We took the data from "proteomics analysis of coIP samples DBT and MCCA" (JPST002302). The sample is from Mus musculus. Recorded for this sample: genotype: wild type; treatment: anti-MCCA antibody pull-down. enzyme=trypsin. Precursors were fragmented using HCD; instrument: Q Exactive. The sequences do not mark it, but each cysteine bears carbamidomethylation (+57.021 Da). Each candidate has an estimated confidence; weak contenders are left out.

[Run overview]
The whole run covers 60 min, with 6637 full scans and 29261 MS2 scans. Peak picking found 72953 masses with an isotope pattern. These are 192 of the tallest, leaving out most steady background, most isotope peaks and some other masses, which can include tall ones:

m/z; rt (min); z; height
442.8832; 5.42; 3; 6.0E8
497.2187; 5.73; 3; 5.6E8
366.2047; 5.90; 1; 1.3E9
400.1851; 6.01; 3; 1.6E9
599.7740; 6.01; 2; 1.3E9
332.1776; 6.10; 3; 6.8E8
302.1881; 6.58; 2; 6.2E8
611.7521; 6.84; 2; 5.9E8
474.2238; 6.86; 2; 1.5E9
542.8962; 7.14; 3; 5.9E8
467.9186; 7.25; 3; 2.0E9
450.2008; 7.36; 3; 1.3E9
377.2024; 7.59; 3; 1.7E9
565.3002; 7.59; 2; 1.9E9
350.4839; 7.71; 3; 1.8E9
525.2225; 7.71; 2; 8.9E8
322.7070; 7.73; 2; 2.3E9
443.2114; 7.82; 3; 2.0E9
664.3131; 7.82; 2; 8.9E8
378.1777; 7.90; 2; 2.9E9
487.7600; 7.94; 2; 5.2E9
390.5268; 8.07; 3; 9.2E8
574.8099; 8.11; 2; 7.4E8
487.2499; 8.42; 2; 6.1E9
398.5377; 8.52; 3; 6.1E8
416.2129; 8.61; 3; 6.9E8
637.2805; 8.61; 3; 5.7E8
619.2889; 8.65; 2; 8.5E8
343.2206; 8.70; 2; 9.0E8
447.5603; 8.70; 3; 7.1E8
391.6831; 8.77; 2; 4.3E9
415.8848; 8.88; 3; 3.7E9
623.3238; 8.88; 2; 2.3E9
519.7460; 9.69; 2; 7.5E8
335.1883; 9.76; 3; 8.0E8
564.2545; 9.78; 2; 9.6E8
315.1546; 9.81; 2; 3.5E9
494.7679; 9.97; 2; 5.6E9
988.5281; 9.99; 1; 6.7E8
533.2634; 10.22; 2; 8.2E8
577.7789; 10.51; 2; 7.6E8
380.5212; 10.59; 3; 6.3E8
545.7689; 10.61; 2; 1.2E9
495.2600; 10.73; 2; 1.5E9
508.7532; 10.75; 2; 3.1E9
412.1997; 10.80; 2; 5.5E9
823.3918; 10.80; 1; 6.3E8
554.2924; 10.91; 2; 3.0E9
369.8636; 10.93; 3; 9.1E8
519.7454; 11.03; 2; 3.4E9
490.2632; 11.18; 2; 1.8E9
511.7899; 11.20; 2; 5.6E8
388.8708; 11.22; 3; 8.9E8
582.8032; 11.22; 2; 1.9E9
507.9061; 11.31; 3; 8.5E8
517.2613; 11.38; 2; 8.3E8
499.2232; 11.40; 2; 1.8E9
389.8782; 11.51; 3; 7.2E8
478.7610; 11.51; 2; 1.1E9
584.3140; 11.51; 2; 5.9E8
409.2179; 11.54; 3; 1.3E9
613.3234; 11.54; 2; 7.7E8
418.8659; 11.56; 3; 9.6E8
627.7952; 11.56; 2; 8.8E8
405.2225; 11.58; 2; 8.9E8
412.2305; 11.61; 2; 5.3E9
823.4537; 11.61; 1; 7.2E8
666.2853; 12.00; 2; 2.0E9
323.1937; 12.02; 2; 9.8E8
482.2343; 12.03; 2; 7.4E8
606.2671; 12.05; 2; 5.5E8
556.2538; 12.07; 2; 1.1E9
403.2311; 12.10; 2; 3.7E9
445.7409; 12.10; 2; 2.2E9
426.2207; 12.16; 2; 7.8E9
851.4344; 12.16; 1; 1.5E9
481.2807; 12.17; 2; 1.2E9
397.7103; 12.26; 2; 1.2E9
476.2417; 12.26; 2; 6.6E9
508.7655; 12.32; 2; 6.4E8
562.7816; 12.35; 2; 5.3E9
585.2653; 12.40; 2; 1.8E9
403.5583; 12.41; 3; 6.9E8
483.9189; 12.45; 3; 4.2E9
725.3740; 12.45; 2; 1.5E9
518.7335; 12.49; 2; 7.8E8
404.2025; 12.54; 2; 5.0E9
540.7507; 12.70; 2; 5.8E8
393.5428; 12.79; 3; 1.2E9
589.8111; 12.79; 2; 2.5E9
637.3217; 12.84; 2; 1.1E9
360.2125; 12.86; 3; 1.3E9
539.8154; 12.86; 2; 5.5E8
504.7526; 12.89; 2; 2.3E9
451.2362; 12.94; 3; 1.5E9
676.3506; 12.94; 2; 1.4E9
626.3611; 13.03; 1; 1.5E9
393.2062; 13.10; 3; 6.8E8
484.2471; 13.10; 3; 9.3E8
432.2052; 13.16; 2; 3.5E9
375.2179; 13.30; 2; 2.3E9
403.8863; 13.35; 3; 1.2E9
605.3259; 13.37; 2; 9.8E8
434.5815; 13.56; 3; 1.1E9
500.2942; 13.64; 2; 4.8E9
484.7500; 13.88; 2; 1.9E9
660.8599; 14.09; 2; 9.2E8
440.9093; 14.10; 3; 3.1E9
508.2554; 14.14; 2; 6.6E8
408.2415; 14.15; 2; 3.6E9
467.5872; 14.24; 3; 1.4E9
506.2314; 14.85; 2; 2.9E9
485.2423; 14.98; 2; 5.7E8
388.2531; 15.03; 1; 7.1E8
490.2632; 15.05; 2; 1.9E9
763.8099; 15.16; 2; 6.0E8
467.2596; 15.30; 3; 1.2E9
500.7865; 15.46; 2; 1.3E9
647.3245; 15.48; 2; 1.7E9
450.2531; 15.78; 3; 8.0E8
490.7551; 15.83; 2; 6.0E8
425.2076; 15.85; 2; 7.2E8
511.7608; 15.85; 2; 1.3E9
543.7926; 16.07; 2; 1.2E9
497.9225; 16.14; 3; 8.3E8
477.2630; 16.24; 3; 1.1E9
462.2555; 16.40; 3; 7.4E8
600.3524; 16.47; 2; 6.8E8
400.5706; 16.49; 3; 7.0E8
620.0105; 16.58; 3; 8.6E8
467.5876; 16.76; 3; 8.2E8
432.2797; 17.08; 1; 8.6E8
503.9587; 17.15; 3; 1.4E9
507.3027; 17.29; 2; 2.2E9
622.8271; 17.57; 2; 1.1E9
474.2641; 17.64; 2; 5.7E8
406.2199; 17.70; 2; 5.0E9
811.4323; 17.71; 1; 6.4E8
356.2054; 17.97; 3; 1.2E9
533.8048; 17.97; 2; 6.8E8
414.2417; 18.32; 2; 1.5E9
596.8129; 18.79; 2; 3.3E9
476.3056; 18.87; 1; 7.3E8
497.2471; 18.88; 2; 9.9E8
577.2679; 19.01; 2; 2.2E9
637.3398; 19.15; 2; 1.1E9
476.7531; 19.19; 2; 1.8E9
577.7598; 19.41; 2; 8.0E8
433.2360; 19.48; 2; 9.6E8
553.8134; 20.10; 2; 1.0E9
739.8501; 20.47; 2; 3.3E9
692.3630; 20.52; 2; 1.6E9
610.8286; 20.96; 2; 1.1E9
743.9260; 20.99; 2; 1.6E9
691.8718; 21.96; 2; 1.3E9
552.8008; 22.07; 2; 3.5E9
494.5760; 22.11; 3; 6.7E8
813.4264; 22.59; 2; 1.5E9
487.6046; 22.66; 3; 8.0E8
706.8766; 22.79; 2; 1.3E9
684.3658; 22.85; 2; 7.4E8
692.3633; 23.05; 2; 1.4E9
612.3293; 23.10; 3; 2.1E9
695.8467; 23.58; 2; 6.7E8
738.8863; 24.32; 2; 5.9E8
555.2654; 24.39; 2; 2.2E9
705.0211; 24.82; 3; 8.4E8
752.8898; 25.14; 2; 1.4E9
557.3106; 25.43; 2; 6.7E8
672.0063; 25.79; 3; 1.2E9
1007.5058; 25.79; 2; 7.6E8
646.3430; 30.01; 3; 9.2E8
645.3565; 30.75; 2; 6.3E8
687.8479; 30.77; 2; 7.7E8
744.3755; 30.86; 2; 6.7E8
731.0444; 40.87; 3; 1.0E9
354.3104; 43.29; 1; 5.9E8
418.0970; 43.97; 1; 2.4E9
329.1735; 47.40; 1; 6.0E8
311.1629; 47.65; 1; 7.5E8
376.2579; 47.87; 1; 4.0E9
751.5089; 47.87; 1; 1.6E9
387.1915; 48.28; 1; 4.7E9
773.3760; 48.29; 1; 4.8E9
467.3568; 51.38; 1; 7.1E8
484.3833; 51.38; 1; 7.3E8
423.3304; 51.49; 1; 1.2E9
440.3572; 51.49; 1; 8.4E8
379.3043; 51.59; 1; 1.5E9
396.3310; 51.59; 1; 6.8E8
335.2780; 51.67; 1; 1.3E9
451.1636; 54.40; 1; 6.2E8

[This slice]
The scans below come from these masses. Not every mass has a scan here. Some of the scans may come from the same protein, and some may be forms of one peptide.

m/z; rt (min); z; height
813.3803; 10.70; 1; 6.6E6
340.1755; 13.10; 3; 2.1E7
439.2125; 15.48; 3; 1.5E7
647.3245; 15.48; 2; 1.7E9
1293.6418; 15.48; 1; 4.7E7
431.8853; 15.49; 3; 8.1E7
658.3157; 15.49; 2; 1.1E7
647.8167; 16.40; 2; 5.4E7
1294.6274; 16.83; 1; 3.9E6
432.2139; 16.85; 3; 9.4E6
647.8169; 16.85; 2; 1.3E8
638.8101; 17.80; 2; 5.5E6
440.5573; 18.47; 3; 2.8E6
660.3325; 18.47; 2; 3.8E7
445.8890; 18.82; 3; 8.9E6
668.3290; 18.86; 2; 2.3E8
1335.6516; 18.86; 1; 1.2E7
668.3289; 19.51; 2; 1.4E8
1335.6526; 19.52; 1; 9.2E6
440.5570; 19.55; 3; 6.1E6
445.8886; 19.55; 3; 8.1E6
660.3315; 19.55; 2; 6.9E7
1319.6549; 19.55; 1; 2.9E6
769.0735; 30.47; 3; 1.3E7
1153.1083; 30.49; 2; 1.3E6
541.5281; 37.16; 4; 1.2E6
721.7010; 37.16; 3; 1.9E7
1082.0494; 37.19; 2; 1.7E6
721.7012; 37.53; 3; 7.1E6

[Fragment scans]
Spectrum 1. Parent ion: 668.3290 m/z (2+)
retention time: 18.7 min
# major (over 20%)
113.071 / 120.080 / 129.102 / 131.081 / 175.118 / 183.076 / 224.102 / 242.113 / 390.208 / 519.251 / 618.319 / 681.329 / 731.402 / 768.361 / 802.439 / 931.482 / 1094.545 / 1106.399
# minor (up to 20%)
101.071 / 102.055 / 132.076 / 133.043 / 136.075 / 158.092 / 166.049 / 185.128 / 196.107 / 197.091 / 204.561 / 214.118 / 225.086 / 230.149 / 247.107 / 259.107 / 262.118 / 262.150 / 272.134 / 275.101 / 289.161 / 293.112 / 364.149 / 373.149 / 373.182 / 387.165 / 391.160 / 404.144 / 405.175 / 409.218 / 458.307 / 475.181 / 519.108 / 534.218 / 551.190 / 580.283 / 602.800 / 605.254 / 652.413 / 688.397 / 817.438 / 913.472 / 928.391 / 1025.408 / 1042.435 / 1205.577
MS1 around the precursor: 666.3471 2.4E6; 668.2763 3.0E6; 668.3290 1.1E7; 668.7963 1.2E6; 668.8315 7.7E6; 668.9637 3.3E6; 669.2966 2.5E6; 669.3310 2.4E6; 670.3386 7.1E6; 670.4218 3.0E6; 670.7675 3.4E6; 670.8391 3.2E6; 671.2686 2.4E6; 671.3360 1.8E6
Marked peaks: 175.118 y1 | 289.161 y2 | 390.208 y3 | 519.251 y4 | 618.319 y5 | 731.402 y6 | 802.439 y7 | 931.482 y8 | 1094.545 y9 | 242.113 b2 | 405.175 b3 | 534.218 b4 | 605.254 b5 | 158.092 y1-NH3 | 272.134 y2-NH3 | 373.182 y3-NH3 | 913.472 y8-H2O | 1205.577 y10-NH3 | 602.800 y10-H2O++ | 224.102 b2-H2O | 225.086 b2-NH3 | 387.165 b3-H2O | 214.118 a2 | 185.128 AL internal | 275.101 YE-H2O internal | 293.112 YE internal | 364.149 YEA internal | 101.071 imm. Q | 102.055 imm. E | 136.075 imm. Y
Plausible peptides:
- (ac)-AQYEALVETNR, probability 80%

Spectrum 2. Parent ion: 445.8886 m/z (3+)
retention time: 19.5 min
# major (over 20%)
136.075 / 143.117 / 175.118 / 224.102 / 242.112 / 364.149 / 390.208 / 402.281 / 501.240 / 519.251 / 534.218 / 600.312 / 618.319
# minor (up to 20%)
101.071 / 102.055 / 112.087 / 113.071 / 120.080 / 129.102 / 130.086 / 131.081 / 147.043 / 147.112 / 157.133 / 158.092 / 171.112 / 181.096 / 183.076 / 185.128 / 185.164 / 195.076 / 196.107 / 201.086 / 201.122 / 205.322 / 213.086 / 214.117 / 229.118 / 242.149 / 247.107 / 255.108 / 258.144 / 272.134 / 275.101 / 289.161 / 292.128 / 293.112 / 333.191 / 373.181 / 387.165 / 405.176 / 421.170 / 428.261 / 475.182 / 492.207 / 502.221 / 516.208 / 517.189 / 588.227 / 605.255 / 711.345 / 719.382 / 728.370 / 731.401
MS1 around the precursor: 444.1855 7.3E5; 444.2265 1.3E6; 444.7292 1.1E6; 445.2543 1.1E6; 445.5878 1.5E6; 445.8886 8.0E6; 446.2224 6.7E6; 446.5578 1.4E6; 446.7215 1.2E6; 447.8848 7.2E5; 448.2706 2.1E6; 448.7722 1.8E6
Marked peaks: 175.118 y1 | 289.161 y2 | 390.208 y3 | 519.251 y4 | 618.319 y5 | 731.401 y6 | 242.112 b2 | 405.176 b3 | 534.218 b4 | 605.255 b5 | 158.092 y1-NH3 | 272.134 y2-NH3 | 373.181 y3-NH3 | 501.240 y4-H2O | 502.221 y4-NH3 | 600.312 y5-H2O | 224.102 b2-H2O | 387.165 b3-H2O | 516.208 b4-H2O | 517.189 b4-NH3 | 588.227 b5-NH3 | 214.117 a2 | 157.133 AL-CO internal | 183.076 EA-H2O internal | 185.128 AL internal | 201.086 EA internal | 201.122 VE-CO internal | 229.118 VE internal | 275.101 YE-H2O internal | 292.128 QY internal | 293.112 YE internal | 364.149 YEA internal | 421.170 QYE internal | 492.207 QYEA internal | 101.071 imm. Q | 102.055 imm. E | 112.087 imm. R-NH3 | 136.075 imm. Y
Plausible peptides:
- (ac)-AQYEALVETNR, probability 85%

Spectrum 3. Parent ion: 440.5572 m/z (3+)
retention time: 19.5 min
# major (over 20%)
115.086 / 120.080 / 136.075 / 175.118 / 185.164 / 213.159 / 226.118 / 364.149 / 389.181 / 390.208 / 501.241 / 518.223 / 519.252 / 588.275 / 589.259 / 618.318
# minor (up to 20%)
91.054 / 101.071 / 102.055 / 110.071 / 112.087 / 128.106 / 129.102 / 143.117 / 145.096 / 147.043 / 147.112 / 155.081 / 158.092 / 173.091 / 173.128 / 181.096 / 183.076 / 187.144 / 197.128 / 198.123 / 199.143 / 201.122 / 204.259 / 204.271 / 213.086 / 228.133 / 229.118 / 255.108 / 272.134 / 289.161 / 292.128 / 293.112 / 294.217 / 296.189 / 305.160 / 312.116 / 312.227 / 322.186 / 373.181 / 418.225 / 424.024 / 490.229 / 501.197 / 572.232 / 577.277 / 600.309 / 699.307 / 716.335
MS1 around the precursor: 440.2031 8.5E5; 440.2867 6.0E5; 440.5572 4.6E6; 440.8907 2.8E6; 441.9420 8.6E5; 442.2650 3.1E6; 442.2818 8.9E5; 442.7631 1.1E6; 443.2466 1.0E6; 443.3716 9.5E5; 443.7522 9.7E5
Relative to scan 2, this peptide measures about 15.99 Da lighter. Shared peaks include that scan's y1, y2, y3, y4 and y5. Moved by the same mass: scan 2's b2 to 226.118, b3 to 389.181, b4 to 518.223, b5 to 589.259.
Marked peaks: 175.118 y1 | 289.161 y2 | 390.208 y3 | 519.252 y4 | 618.318 y5 | 226.118 b2 | 389.181 b3 | 518.223 b4 | 589.259 b5 | 158.092 y1-NH3 | 272.134 y2-NH3 | 373.181 y3-NH3 | 501.241 y4-H2O | 600.309 y5-H2O | 501.197 b4-NH3 | 572.232 b5-NH3 | 198.123 a2 | 490.229 a4 | 185.164 LV-CO internal | 201.122 VE-CO internal | 213.159 LV internal | 229.118 VE internal | 292.128 QY internal | 293.112 YE internal | 364.149 YEA internal | 101.071 imm. Q | 102.055 imm. E | 112.087 imm. R-NH3 | 136.075 imm. Y
Plausible peptides:
- (+26)-AQYEALVETNR, probability 90%

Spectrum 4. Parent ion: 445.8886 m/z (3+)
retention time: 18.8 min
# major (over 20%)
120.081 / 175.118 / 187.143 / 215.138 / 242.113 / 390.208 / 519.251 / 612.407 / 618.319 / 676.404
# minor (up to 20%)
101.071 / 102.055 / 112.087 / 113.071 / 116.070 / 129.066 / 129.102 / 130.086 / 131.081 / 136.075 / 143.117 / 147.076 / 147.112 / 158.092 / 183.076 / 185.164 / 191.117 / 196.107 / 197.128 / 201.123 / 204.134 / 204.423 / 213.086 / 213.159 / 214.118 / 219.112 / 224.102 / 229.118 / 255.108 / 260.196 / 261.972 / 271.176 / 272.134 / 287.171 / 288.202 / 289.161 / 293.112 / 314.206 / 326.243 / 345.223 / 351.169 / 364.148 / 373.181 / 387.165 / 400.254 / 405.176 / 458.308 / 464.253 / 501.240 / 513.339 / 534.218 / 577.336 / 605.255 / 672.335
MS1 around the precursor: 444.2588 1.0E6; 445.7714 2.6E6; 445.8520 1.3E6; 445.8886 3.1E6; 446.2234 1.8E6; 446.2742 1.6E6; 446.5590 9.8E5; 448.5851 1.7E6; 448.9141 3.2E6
Same precursor as scan 2. The peaks in common include that scan's b3, b4, b5, y1, y2, y3, y4 and y5.
Marked peaks: 175.118 y1 | 289.161 y2 | 390.208 y3 | 519.251 y4 | 618.319 y5 | 242.113 b2 | 405.176 b3 | 534.218 b4 | 605.255 b5 | 158.092 y1-NH3 | 272.134 y2-NH3 | 373.181 y3-NH3 | 501.240 y4-H2O | 224.102 b2-H2O | 387.165 b3-H2O | 214.118 a2 | 364.148 YEA internal | 101.071 imm. Q | 102.055 imm. E | 112.087 imm. R-NH3 | 136.075 imm. Y
Plausible peptides:
- (ac)-AQYEALVETNR, probability 90%

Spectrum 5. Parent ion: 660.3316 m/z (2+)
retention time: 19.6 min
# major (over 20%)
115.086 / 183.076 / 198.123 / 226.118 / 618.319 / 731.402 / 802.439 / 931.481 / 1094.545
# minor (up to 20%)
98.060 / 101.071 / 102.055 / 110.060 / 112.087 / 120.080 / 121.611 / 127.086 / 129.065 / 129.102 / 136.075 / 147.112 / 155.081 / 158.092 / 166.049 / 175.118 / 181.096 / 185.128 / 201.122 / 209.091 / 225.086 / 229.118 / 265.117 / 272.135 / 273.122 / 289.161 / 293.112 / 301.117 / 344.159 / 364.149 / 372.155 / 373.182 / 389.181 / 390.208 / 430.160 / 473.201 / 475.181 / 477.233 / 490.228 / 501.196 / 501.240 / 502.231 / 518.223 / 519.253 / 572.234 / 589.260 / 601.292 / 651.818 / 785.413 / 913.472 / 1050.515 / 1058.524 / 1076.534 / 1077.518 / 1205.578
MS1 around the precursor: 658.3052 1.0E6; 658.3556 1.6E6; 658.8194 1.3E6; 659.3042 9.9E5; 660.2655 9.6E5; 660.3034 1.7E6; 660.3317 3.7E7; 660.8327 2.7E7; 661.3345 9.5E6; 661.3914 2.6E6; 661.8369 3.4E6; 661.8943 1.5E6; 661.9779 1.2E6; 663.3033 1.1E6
Same neutral mass as scan 3, at another charge and at about the same time. The peaks in common include scan 3's b3, b4, b5, y1, y2, y3, y4 and y5.
Marked peaks: 175.118 y1 | 289.161 y2 | 390.208 y3 | 519.253 y4 | 618.319 y5 | 731.402 y6 | 802.439 y7 | 931.481 y8 | 1094.545 y9 | 98.060 b1 | 226.118 b2 | 389.181 b3 | 518.223 b4 | 589.260 b5 | 158.092 y1-NH3 | 272.135 y2-NH3 | 373.182 y3-NH3 | 501.240 y4-H2O | 601.292 y5-NH3 | 785.413 y7-NH3 | 913.472 y8-H2O | 1076.534 y9-H2O | 1077.518 y9-NH3 | 1205.578 y10-NH3 | 209.091 b2-NH3 | 372.155 b3-NH3 | 501.196 b4-NH3 | 572.234 b5-NH3 | 198.123 a2 | 490.228 a4 | 651.818 precursor-NH3++ | 185.128 AL internal | 201.122 VE-CO internal | 229.118 VE internal | 265.117 YE-CO internal | 293.112 YE internal | 364.149 YEA internal | 477.233 YEAL internal | 101.071 imm. Q | 102.055 imm. E | 112.087 imm. R-NH3 | 136.075 imm. Y
Plausible peptides:
- (+26)-AQYEALVETNR, probability 75%

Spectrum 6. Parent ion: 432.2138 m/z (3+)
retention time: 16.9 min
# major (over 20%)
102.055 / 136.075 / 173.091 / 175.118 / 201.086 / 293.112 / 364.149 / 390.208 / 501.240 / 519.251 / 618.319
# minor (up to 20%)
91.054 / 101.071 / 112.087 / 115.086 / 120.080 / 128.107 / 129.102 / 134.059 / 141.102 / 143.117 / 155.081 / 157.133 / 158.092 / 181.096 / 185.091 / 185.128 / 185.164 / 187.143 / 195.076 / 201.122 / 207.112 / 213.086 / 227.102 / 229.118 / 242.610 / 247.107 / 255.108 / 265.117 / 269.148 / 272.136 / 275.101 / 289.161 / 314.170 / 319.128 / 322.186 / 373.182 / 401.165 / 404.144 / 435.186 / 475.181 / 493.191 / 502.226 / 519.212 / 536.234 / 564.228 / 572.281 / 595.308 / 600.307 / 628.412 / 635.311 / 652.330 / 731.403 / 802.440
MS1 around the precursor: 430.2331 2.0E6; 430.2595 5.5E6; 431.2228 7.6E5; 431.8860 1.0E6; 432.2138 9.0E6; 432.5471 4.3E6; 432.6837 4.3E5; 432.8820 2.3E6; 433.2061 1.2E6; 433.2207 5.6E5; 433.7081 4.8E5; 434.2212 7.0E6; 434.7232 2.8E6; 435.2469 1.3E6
Compared with scan 3, this peptide measures about 25.03 Da lighter. The peaks in common include scan 3's y1, y2, y3, y4 and y5. Moved by the same mass: scan 3's b2 to 201.086, b3 to 364.149, b4 to 493.191, b5 to 564.228.
Marked peaks: 175.118 y1 | 289.161 y2 | 390.208 y3 | 519.251 y4 | 618.319 y5 | 731.403 y6 | 802.440 y7 | 201.086 b2 | 364.149 b3 | 493.191 b4 | 564.228 b5 | 158.092 y1-NH3 | 272.136 y2-NH3 | 373.182 y3-NH3 | 501.240 y4-H2O | 502.226 y4-NH3 | 600.307 y5-H2O | 475.181 b4-H2O | 173.091 a2 | 536.234 a5 | 157.133 AL-CO internal | 185.128 AL internal | 201.122 VE-CO internal | 229.118 VE internal | 265.117 Q(deam)Y-CO internal | 293.112 Q(deam)Y internal | 314.170 EAL internal | 102.055 imm. E | 112.087 imm. R-NH3 | 136.075 imm. Y
Plausible peptides:
- AQ(deam)YEALVETNR, probability 98%

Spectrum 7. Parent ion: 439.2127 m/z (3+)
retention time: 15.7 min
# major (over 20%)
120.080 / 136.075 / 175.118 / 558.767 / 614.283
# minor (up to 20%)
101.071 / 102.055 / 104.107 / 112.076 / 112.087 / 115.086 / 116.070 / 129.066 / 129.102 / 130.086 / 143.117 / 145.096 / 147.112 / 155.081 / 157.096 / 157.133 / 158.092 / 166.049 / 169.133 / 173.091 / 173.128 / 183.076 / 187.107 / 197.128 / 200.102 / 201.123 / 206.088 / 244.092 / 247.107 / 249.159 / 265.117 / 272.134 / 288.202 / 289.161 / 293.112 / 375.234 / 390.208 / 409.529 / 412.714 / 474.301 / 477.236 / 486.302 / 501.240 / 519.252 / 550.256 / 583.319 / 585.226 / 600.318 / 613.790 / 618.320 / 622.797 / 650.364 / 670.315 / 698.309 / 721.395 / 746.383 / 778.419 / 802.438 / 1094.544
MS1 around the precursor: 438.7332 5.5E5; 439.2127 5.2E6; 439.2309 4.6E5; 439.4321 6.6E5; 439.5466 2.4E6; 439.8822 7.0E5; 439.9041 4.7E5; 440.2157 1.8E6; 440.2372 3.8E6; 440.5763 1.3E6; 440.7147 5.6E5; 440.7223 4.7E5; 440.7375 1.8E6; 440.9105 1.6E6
Relative to scan 3, the neutral mass is about 4.03 Da lighter. The peaks in common include scan 3's y1, y2, y3, y4 and y5. Shifted by that mass: scan 3's b5 to 585.226.
Marked peaks: 175.118 y1 | 289.161 y2 | 390.208 y3 | 519.252 y4 | 618.320 y5 | 802.438 y7 | 477.236 y8++ | 558.767 y9++ | 622.797 y10++ | 200.102 b2 | 585.226 b5 | 698.309 b6 | 158.092 y1-NH3 | 272.134 y2-NH3 | 501.240 y4-H2O | 550.256 y9-NH3++ | 613.790 y10-H2O++ | 614.283 y10-NH3++ | 183.076 b2-NH3 | 670.315 a6 | 101.071 imm. Q | 102.055 imm. E | 112.087 imm. R-NH3 | 136.075 imm. Y
Plausible peptides:
- AQYEALVETNR plus a sodium ion in place of a proton (+21.982 Da), site not determined, probability 90%

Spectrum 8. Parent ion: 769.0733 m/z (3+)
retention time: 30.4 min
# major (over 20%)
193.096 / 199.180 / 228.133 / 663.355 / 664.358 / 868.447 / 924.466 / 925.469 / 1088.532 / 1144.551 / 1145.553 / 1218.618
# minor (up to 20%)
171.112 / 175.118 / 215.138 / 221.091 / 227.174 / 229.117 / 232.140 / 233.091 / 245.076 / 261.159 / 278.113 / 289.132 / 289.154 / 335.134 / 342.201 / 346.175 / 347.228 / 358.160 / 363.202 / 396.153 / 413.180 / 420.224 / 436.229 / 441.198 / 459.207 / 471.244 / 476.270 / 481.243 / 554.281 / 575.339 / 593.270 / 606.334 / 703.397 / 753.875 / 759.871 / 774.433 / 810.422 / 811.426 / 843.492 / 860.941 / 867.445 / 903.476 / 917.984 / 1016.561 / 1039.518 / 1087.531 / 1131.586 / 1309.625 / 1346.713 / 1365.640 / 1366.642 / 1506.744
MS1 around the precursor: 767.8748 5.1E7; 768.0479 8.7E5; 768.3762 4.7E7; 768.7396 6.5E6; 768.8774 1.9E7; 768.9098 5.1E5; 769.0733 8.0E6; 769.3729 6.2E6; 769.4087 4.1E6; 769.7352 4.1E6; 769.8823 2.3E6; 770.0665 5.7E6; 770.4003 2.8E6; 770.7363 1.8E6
Marked peaks: 347.228 y3 | 476.270 y4 | 575.339 y5 | 703.397 y6 | 774.433 y7 | 903.476 y8 | 1016.561 y9 | 1131.586 y10 | 1218.618 y11 | 1346.713 y12 | 1506.744 y13 | 753.875 y13++ | 810.422 y14++ | 860.941 y15++ | 1039.518 y18++ | 227.174 b2 | 342.201 b3 | 471.244 b4 | 199.180 a2 | 358.160 LDE internal | 459.207 DELT internal
Plausible peptides:
- ILDELTLCKSDLEAQVESLK isolated at M+1, probability 99%

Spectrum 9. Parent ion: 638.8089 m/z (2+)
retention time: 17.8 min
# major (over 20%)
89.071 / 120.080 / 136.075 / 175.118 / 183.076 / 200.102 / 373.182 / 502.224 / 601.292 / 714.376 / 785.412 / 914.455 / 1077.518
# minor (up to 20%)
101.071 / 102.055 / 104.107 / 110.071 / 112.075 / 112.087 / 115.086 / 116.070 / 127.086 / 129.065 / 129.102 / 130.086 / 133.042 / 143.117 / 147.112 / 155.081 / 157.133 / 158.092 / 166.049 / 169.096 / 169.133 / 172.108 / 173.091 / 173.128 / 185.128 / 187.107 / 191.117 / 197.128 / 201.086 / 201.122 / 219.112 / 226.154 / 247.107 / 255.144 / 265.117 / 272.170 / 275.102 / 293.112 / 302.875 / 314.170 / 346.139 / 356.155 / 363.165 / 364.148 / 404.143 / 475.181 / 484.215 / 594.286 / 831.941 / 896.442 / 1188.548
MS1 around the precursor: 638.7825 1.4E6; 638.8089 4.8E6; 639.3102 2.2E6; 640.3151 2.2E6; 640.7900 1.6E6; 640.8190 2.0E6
Marked peaks: 175.118 y1 | 373.182 y3 | 502.224 y4 | 601.292 y5 | 714.376 y6 | 785.412 y7 | 914.455 y8 | 1077.518 y9 | 200.102 b2 | 363.165 b3 | 158.092 y1-NH3 | 356.155 y3-NH3 | 484.215 y4-H2O | 896.442 y8-H2O | 1188.548 y10-NH3 | 594.286 y10-H2O++ | 183.076 b2-NH3 | 346.139 b3-NH3 | 475.181 b4-NH3 | 172.108 a2 | 157.133 AL-CO internal | 173.091 EA-CO internal | 185.128 AL internal | 201.086 EA internal | 265.117 YE-CO internal | 275.102 YE-H2O internal | 293.112 YE internal | 314.170 EAL internal | 364.148 YEA internal | 101.071 imm. Q | 102.055 imm. E | 112.087 imm. R-NH3 | 136.075 imm. Y
Plausible peptides:
- AQYEALVETN(-nh3)R, probability 75%

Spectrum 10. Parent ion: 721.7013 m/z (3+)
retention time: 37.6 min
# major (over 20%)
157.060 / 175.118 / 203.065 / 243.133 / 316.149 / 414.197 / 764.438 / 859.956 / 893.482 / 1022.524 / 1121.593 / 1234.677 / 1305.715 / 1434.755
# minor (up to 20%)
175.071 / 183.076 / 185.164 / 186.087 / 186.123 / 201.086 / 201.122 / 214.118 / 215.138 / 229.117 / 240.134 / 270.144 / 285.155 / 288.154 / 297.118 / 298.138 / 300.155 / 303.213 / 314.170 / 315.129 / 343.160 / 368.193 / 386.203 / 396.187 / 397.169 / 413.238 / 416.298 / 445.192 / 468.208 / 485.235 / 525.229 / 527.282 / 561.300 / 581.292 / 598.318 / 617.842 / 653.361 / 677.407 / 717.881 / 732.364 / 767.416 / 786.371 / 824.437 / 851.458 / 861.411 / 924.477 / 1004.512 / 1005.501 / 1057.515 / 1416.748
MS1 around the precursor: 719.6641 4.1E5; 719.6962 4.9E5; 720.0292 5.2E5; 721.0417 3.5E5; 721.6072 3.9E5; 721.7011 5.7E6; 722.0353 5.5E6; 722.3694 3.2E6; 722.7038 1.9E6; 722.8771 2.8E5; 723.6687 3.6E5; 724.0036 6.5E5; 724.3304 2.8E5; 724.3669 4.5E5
Marked peaks: 175.118 y1 | 303.213 y2 | 416.298 y3 | 677.407 y5 | 764.438 y6 | 893.482 y7 | 1022.524 y8 | 1121.593 y9 | 561.300 y9++ | 1234.677 y10 | 617.842 y10++ | 1305.715 y11 | 653.361 y11++ | 1434.755 y12 | 717.881 y12++ | 767.416 y13++ | 824.437 y14++ | 859.956 y15++ | 924.477 y16++ | 203.065 b2 | 316.149 b3 | 445.192 b4 | 1004.512 y8-H2O | 1005.501 y8-NH3 | 1416.748 y12-H2O | 298.138 b3-H2O | 175.071 a2 | 288.154 a3 | 183.076 EA-H2O internal | 186.087 AN internal | 186.123 NV-CO internal | 201.086 EA internal | 201.122 DL-CO internal | 214.118 NV internal | 215.138 LE-CO internal | 229.117 DL internal | 243.133 LE internal | 285.155 ANV internal | 297.118 EAN-H2O internal | 300.155 VEA internal | 314.170 LEA internal | 315.129 EAN internal | 343.160 NVE internal | 413.238 VEAL internal | 414.197 EANV internal
Plausible peptides:
- SDLEANVEALVEESNFLKR, probability 99%

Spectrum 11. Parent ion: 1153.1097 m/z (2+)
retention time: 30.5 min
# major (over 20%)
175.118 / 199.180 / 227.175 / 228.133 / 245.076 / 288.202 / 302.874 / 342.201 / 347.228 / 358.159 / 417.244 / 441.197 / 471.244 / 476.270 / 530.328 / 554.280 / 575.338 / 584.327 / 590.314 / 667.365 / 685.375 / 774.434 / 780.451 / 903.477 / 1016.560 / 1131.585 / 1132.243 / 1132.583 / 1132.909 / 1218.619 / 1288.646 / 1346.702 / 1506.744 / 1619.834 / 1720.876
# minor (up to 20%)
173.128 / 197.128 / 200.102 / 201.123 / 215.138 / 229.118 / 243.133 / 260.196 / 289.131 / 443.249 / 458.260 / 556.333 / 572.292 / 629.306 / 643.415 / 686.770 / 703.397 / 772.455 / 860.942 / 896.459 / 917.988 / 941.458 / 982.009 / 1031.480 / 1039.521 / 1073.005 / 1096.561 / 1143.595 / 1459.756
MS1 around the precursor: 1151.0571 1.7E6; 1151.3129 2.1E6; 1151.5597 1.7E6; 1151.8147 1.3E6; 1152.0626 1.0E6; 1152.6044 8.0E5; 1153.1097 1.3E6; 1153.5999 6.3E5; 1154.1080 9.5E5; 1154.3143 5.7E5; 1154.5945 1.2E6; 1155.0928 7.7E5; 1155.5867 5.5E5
Marked peaks: 260.196 y2 | 347.228 y3 | 476.270 y4 | 575.338 y5 | 703.397 y6 | 774.434 y7 | 903.477 y8 | 1016.560 y9 | 1131.585 y10 | 1218.619 y11 | 1346.702 y12 | 1506.744 y13 | 1619.834 y14 | 1720.876 y15 | 860.942 y15++ | 982.009 y17++ | 1039.521 y18++ | 227.175 b2 | 342.201 b3 | 471.244 b4 | 584.327 b5 | 685.375 b6 | 1288.646 b11 | 458.260 y4-H2O | 667.365 b6-H2O | 780.451 b7-H2O | 199.180 a2 | 443.249 a4 | 556.333 a5 | 1143.595 precursor-H2O++ | 173.128 SL-CO internal | 197.128 LT-H2O internal | 200.102 AQ internal | 201.123 SL internal | 215.138 LT internal | 228.133 QV internal | 229.118 LD internal | 243.133 EL internal | 245.076 DE internal | 289.131 CK internal | 358.159 LDE internal | 1132.583 y10 M+1
Plausible peptides:
- ILDELTLCKSDLEAQVESLK isolated at M+1, probability 99%

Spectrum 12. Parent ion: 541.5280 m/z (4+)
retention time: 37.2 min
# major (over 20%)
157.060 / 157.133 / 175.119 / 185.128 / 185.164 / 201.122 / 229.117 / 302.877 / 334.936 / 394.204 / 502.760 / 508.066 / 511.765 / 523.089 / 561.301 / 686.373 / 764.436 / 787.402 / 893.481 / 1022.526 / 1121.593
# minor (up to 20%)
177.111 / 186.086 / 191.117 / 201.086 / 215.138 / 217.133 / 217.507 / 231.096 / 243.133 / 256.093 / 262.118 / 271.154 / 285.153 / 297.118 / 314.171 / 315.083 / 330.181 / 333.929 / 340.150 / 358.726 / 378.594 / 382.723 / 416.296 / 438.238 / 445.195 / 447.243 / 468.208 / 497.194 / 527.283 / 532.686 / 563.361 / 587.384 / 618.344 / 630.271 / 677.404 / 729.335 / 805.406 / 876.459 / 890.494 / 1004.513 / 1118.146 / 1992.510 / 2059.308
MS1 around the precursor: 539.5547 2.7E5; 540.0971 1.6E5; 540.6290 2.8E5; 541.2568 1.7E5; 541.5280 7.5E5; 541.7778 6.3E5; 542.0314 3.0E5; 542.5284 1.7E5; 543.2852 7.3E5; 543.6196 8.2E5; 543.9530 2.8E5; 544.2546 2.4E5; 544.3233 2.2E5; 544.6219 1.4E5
The same neutral mass as scan 10, at another charge and at about the same time. Shared peaks include scan 10's y1, y3, y5, y6, y7, y8, y9 and y9++.
Marked peaks: 175.119 y1 | 416.296 y3 | 563.361 y4 | 677.404 y5 | 764.436 y6 | 382.723 y6++ | 893.481 y7 | 447.243 y7++ | 1022.526 y8 | 511.765 y8++ | 1121.593 y9 | 561.301 y9++ | 445.195 b4 | 630.271 b6 | 729.335 b7 | 876.459 y7-NH3 | 438.238 y7-H2O++ | 1004.513 y8-H2O | 502.760 y8-H2O++ | 285.153 ANV internal | 314.171 LEA internal
Plausible peptides:
- SDLEANVEALVEESNFLKR, probability 98%

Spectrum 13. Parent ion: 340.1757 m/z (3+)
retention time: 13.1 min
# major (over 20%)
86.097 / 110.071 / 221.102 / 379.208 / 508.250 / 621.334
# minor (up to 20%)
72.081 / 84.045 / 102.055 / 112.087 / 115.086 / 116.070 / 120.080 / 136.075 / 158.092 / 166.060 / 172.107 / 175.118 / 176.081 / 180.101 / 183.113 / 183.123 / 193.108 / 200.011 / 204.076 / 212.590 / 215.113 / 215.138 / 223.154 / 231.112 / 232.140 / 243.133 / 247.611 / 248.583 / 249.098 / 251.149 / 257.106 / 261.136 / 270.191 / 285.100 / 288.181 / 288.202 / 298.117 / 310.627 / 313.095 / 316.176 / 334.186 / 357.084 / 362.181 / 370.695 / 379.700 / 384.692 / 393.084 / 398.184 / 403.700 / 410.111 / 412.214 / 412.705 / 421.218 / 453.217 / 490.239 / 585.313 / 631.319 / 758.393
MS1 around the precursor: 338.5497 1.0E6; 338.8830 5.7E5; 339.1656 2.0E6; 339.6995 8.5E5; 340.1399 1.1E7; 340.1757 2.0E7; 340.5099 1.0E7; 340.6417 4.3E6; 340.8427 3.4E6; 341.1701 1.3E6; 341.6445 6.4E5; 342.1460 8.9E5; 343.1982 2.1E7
Marked peaks: 175.118 y1 | 232.140 y2 | 379.208 y3 | 508.250 y4 | 621.334 y5 | 758.393 y6 | 379.700 y6++ | 453.217 y7++ | 398.184 b3 | 158.092 y1-NH3 | 215.113 y2-NH3 | 362.181 y3-NH3 | 490.239 y4-H2O | 370.695 y6-H2O++ | 421.218 y7-CH4SO++ | 334.186 b3-CH4SO | 215.138 LE-CO internal | 223.154 HL-CO internal | 243.133 LE internal | 251.149 HL internal | 257.106 M(ox)H-CO internal | 285.100 M(ox)H internal | 84.045 imm. E-H2O | 86.097 imm. L/I | 102.055 imm. E | 110.071 imm. H | 112.087 imm. R-NH3 | 120.080 imm. F
Plausible peptides:
- LM(ox)HLEFGR, probability 99%
Source protein: Collagen, type VI, alpha 3 (Col6a3, J3QQ16)

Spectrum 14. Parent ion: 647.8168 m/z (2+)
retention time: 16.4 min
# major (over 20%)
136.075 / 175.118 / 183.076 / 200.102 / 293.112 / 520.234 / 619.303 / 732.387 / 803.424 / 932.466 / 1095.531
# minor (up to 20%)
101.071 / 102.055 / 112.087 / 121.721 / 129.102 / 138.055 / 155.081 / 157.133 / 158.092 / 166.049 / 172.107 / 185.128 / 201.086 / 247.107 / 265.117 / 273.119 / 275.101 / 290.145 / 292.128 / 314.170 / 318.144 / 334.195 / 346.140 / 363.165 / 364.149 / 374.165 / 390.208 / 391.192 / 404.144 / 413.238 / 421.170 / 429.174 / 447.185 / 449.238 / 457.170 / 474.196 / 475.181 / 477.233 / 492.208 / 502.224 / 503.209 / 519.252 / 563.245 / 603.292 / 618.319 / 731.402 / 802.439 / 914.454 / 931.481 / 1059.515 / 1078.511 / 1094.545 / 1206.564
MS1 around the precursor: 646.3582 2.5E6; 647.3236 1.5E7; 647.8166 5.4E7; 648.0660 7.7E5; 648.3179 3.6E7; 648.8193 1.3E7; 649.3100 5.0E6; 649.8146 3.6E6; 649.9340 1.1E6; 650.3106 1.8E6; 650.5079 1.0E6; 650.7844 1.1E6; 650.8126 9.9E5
Marked peaks: 175.118 y1 | 290.145 y2 | 391.192 y3 | 520.234 y4 | 619.303 y5 | 732.387 y6 | 803.424 y7 | 932.466 y8 | 1095.531 y9 | 200.102 b2 | 363.165 b3 | 492.208 b4 | 563.245 b5 | 158.092 y1-NH3 | 273.119 y2-NH3 | 374.165 y3-NH3 | 502.224 y4-H2O | 503.209 y4-NH3 | 914.454 y8-H2O | 1078.511 y9-NH3 | 1206.564 y10-NH3 | 603.292 y10-H2O++ | 183.076 b2-NH3 | 346.140 b3-NH3 | 474.196 b4-H2O | 475.181 b4-NH3 | 172.107 a2 | 157.133 AL-CO internal | 185.128 AL internal | 201.086 EA internal | 265.117 YE-CO internal | 275.101 YE-H2O internal | 292.128 QY internal | 293.112 YE internal | 314.170 EAL internal | 364.149 YEA internal | 413.238 EALV internal | 421.170 QYE internal | 477.233 YEAL internal | 101.071 imm. Q | 102.055 imm. E | 112.087 imm. R-NH3 | 136.075 imm. Y
Plausible peptides:
- AQYEALVETN(deam)R, probability 99%

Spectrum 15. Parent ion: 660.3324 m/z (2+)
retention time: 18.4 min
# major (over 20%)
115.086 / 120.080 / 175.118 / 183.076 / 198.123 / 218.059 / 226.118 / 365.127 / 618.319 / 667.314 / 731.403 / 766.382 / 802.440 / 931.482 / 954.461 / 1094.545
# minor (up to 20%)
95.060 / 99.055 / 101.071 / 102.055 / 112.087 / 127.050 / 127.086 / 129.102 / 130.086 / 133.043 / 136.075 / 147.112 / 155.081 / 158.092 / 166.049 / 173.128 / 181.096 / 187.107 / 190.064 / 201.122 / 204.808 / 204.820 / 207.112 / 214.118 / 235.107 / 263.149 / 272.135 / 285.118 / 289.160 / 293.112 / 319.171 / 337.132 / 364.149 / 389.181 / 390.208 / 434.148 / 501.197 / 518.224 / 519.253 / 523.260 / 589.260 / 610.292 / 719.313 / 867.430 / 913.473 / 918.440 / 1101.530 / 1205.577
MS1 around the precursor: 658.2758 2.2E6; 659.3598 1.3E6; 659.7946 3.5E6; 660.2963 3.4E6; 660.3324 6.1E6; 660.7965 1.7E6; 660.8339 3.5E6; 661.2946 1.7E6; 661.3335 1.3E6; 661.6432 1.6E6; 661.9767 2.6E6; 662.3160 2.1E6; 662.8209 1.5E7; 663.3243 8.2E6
Same neutral mass as scan 3, at another charge. Shared peaks include that scan's b3, b4, b5, y1, y2, y3, y4 and y5.
Marked peaks: 175.118 y1 | 289.160 y2 | 390.208 y3 | 519.253 y4 | 618.319 y5 | 731.403 y6 | 802.440 y7 | 931.482 y8 | 1094.545 y9 | 226.118 b2 | 389.181 b3 | 518.224 b4 | 589.260 b5 | 158.092 y1-NH3 | 272.135 y2-NH3 | 913.473 y8-H2O | 1205.577 y10-NH3 | 501.197 b4-NH3 | 198.123 a2 | 293.112 YE internal | 364.149 YEA internal | 101.071 imm. Q | 102.055 imm. E | 112.087 imm. R-NH3 | 136.075 imm. Y
Plausible peptides:
- (+26)-AQYEALVETNR, probability 85%

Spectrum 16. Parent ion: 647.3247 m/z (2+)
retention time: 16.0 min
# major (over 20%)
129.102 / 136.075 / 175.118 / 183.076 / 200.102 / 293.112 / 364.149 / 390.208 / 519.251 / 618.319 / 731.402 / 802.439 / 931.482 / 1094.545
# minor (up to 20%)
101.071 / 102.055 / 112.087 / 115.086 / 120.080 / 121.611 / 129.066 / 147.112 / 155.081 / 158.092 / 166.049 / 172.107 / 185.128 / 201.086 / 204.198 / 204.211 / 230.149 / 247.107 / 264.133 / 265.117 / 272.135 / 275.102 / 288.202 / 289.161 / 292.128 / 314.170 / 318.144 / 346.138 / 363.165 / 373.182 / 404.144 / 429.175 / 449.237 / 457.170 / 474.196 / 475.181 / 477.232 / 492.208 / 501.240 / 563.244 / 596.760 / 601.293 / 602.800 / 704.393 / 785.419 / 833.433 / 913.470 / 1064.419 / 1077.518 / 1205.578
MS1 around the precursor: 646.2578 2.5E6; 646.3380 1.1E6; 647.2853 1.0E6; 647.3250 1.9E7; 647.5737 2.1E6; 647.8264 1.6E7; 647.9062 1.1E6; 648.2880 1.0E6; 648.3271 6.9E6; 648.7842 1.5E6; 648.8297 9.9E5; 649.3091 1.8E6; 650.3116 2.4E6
Relative to scan 14, the neutral mass is about 0.98 Da lighter. Recurring here: scan 14's b2, b3, b4, b5 and y1. Moved by the same mass: scan 14's y2 to 289.161, y3 to 390.208, y4 to 519.251, y5 to 618.319, y6 to 731.402.
Marked peaks: 175.118 y1 | 289.161 y2 | 390.208 y3 | 519.251 y4 | 618.319 y5 | 731.402 y6 | 802.439 y7 | 931.482 y8 | 1094.545 y9 | 200.102 b2 | 363.165 b3 | 492.208 b4 | 563.244 b5 | 158.092 y1-NH3 | 272.135 y2-NH3 | 373.182 y3-NH3 | 501.240 y4-H2O | 601.293 y5-NH3 | 785.419 y7-NH3 | 913.470 y8-H2O | 1077.518 y9-NH3 | 1205.578 y10-NH3 | 602.800 y10-H2O++ | 183.076 b2-NH3 | 346.138 b3-NH3 | 474.196 b4-H2O | 475.181 b4-NH3 | 172.107 a2 | 185.128 AL internal | 201.086 EA internal | 264.133 QY-CO internal | 265.117 YE-CO internal | 275.102 YE-H2O internal | 292.128 QY internal | 293.112 YE internal | 314.170 EAL internal | 364.149 YEA internal | 477.232 YEAL internal | 101.071 imm. Q | 102.055 imm. E | 112.087 imm. R-NH3 | 136.075 imm. Y
Plausible peptides:
- AQYEALVETNR, probability 99%

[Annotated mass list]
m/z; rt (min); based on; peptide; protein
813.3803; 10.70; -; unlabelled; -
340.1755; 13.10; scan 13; LM(ox)HLEFGR; Col6a3
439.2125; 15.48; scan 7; AQYEALVETNR, carrying a sodium ion in place of a proton (+21.982 Da) at an undetermined site; -
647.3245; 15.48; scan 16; AQYEALVETNR; -
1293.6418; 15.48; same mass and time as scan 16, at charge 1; AQYEALVETNR; -
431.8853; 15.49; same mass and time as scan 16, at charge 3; AQYEALVETNR; -
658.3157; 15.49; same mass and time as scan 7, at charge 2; AQYEALVETNR with a sodium ion in place of a proton (+21.982 Da) (unlocalised); -
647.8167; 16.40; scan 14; AQYEALVETN(deam)R; -
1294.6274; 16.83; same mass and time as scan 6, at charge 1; AQ(deam)YEALVETNR; -
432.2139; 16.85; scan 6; AQ(deam)YEALVETNR; -
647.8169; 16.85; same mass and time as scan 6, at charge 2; AQ(deam)YEALVETNR; -
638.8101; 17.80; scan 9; AQYEALVETN(-nh3)R (uncertain); -
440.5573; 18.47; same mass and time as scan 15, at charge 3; (+26)-AQYEALVETNR; -
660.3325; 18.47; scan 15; (+26)-AQYEALVETNR; -
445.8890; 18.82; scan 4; (ac)-AQYEALVETNR; -
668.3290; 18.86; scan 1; (ac)-AQYEALVETNR (uncertain); -
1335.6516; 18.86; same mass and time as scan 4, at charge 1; (ac)-AQYEALVETNR; -
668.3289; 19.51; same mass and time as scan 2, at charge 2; (ac)-AQYEALVETNR; -
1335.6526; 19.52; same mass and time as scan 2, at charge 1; (ac)-AQYEALVETNR; -
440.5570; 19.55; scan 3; (+26)-AQYEALVETNR; -
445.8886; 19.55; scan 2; (ac)-AQYEALVETNR; -
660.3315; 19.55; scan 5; (+26)-AQYEALVETNR (uncertain); -
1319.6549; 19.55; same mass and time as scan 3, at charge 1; (+26)-AQYEALVETNR; -
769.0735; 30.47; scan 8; ILDELTLCKSDLEAQVESLK isolated at M+1; -
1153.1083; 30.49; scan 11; ILDELTLCKSDLEAQVESLK isolated at M+1; -
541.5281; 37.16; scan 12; SDLEANVEALVEESNFLKR; -
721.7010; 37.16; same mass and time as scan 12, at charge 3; SDLEANVEALVEESNFLKR; -
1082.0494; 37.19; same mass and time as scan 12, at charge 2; SDLEANVEALVEESNFLKR; -
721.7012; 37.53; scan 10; SDLEANVEALVEESNFLKR; -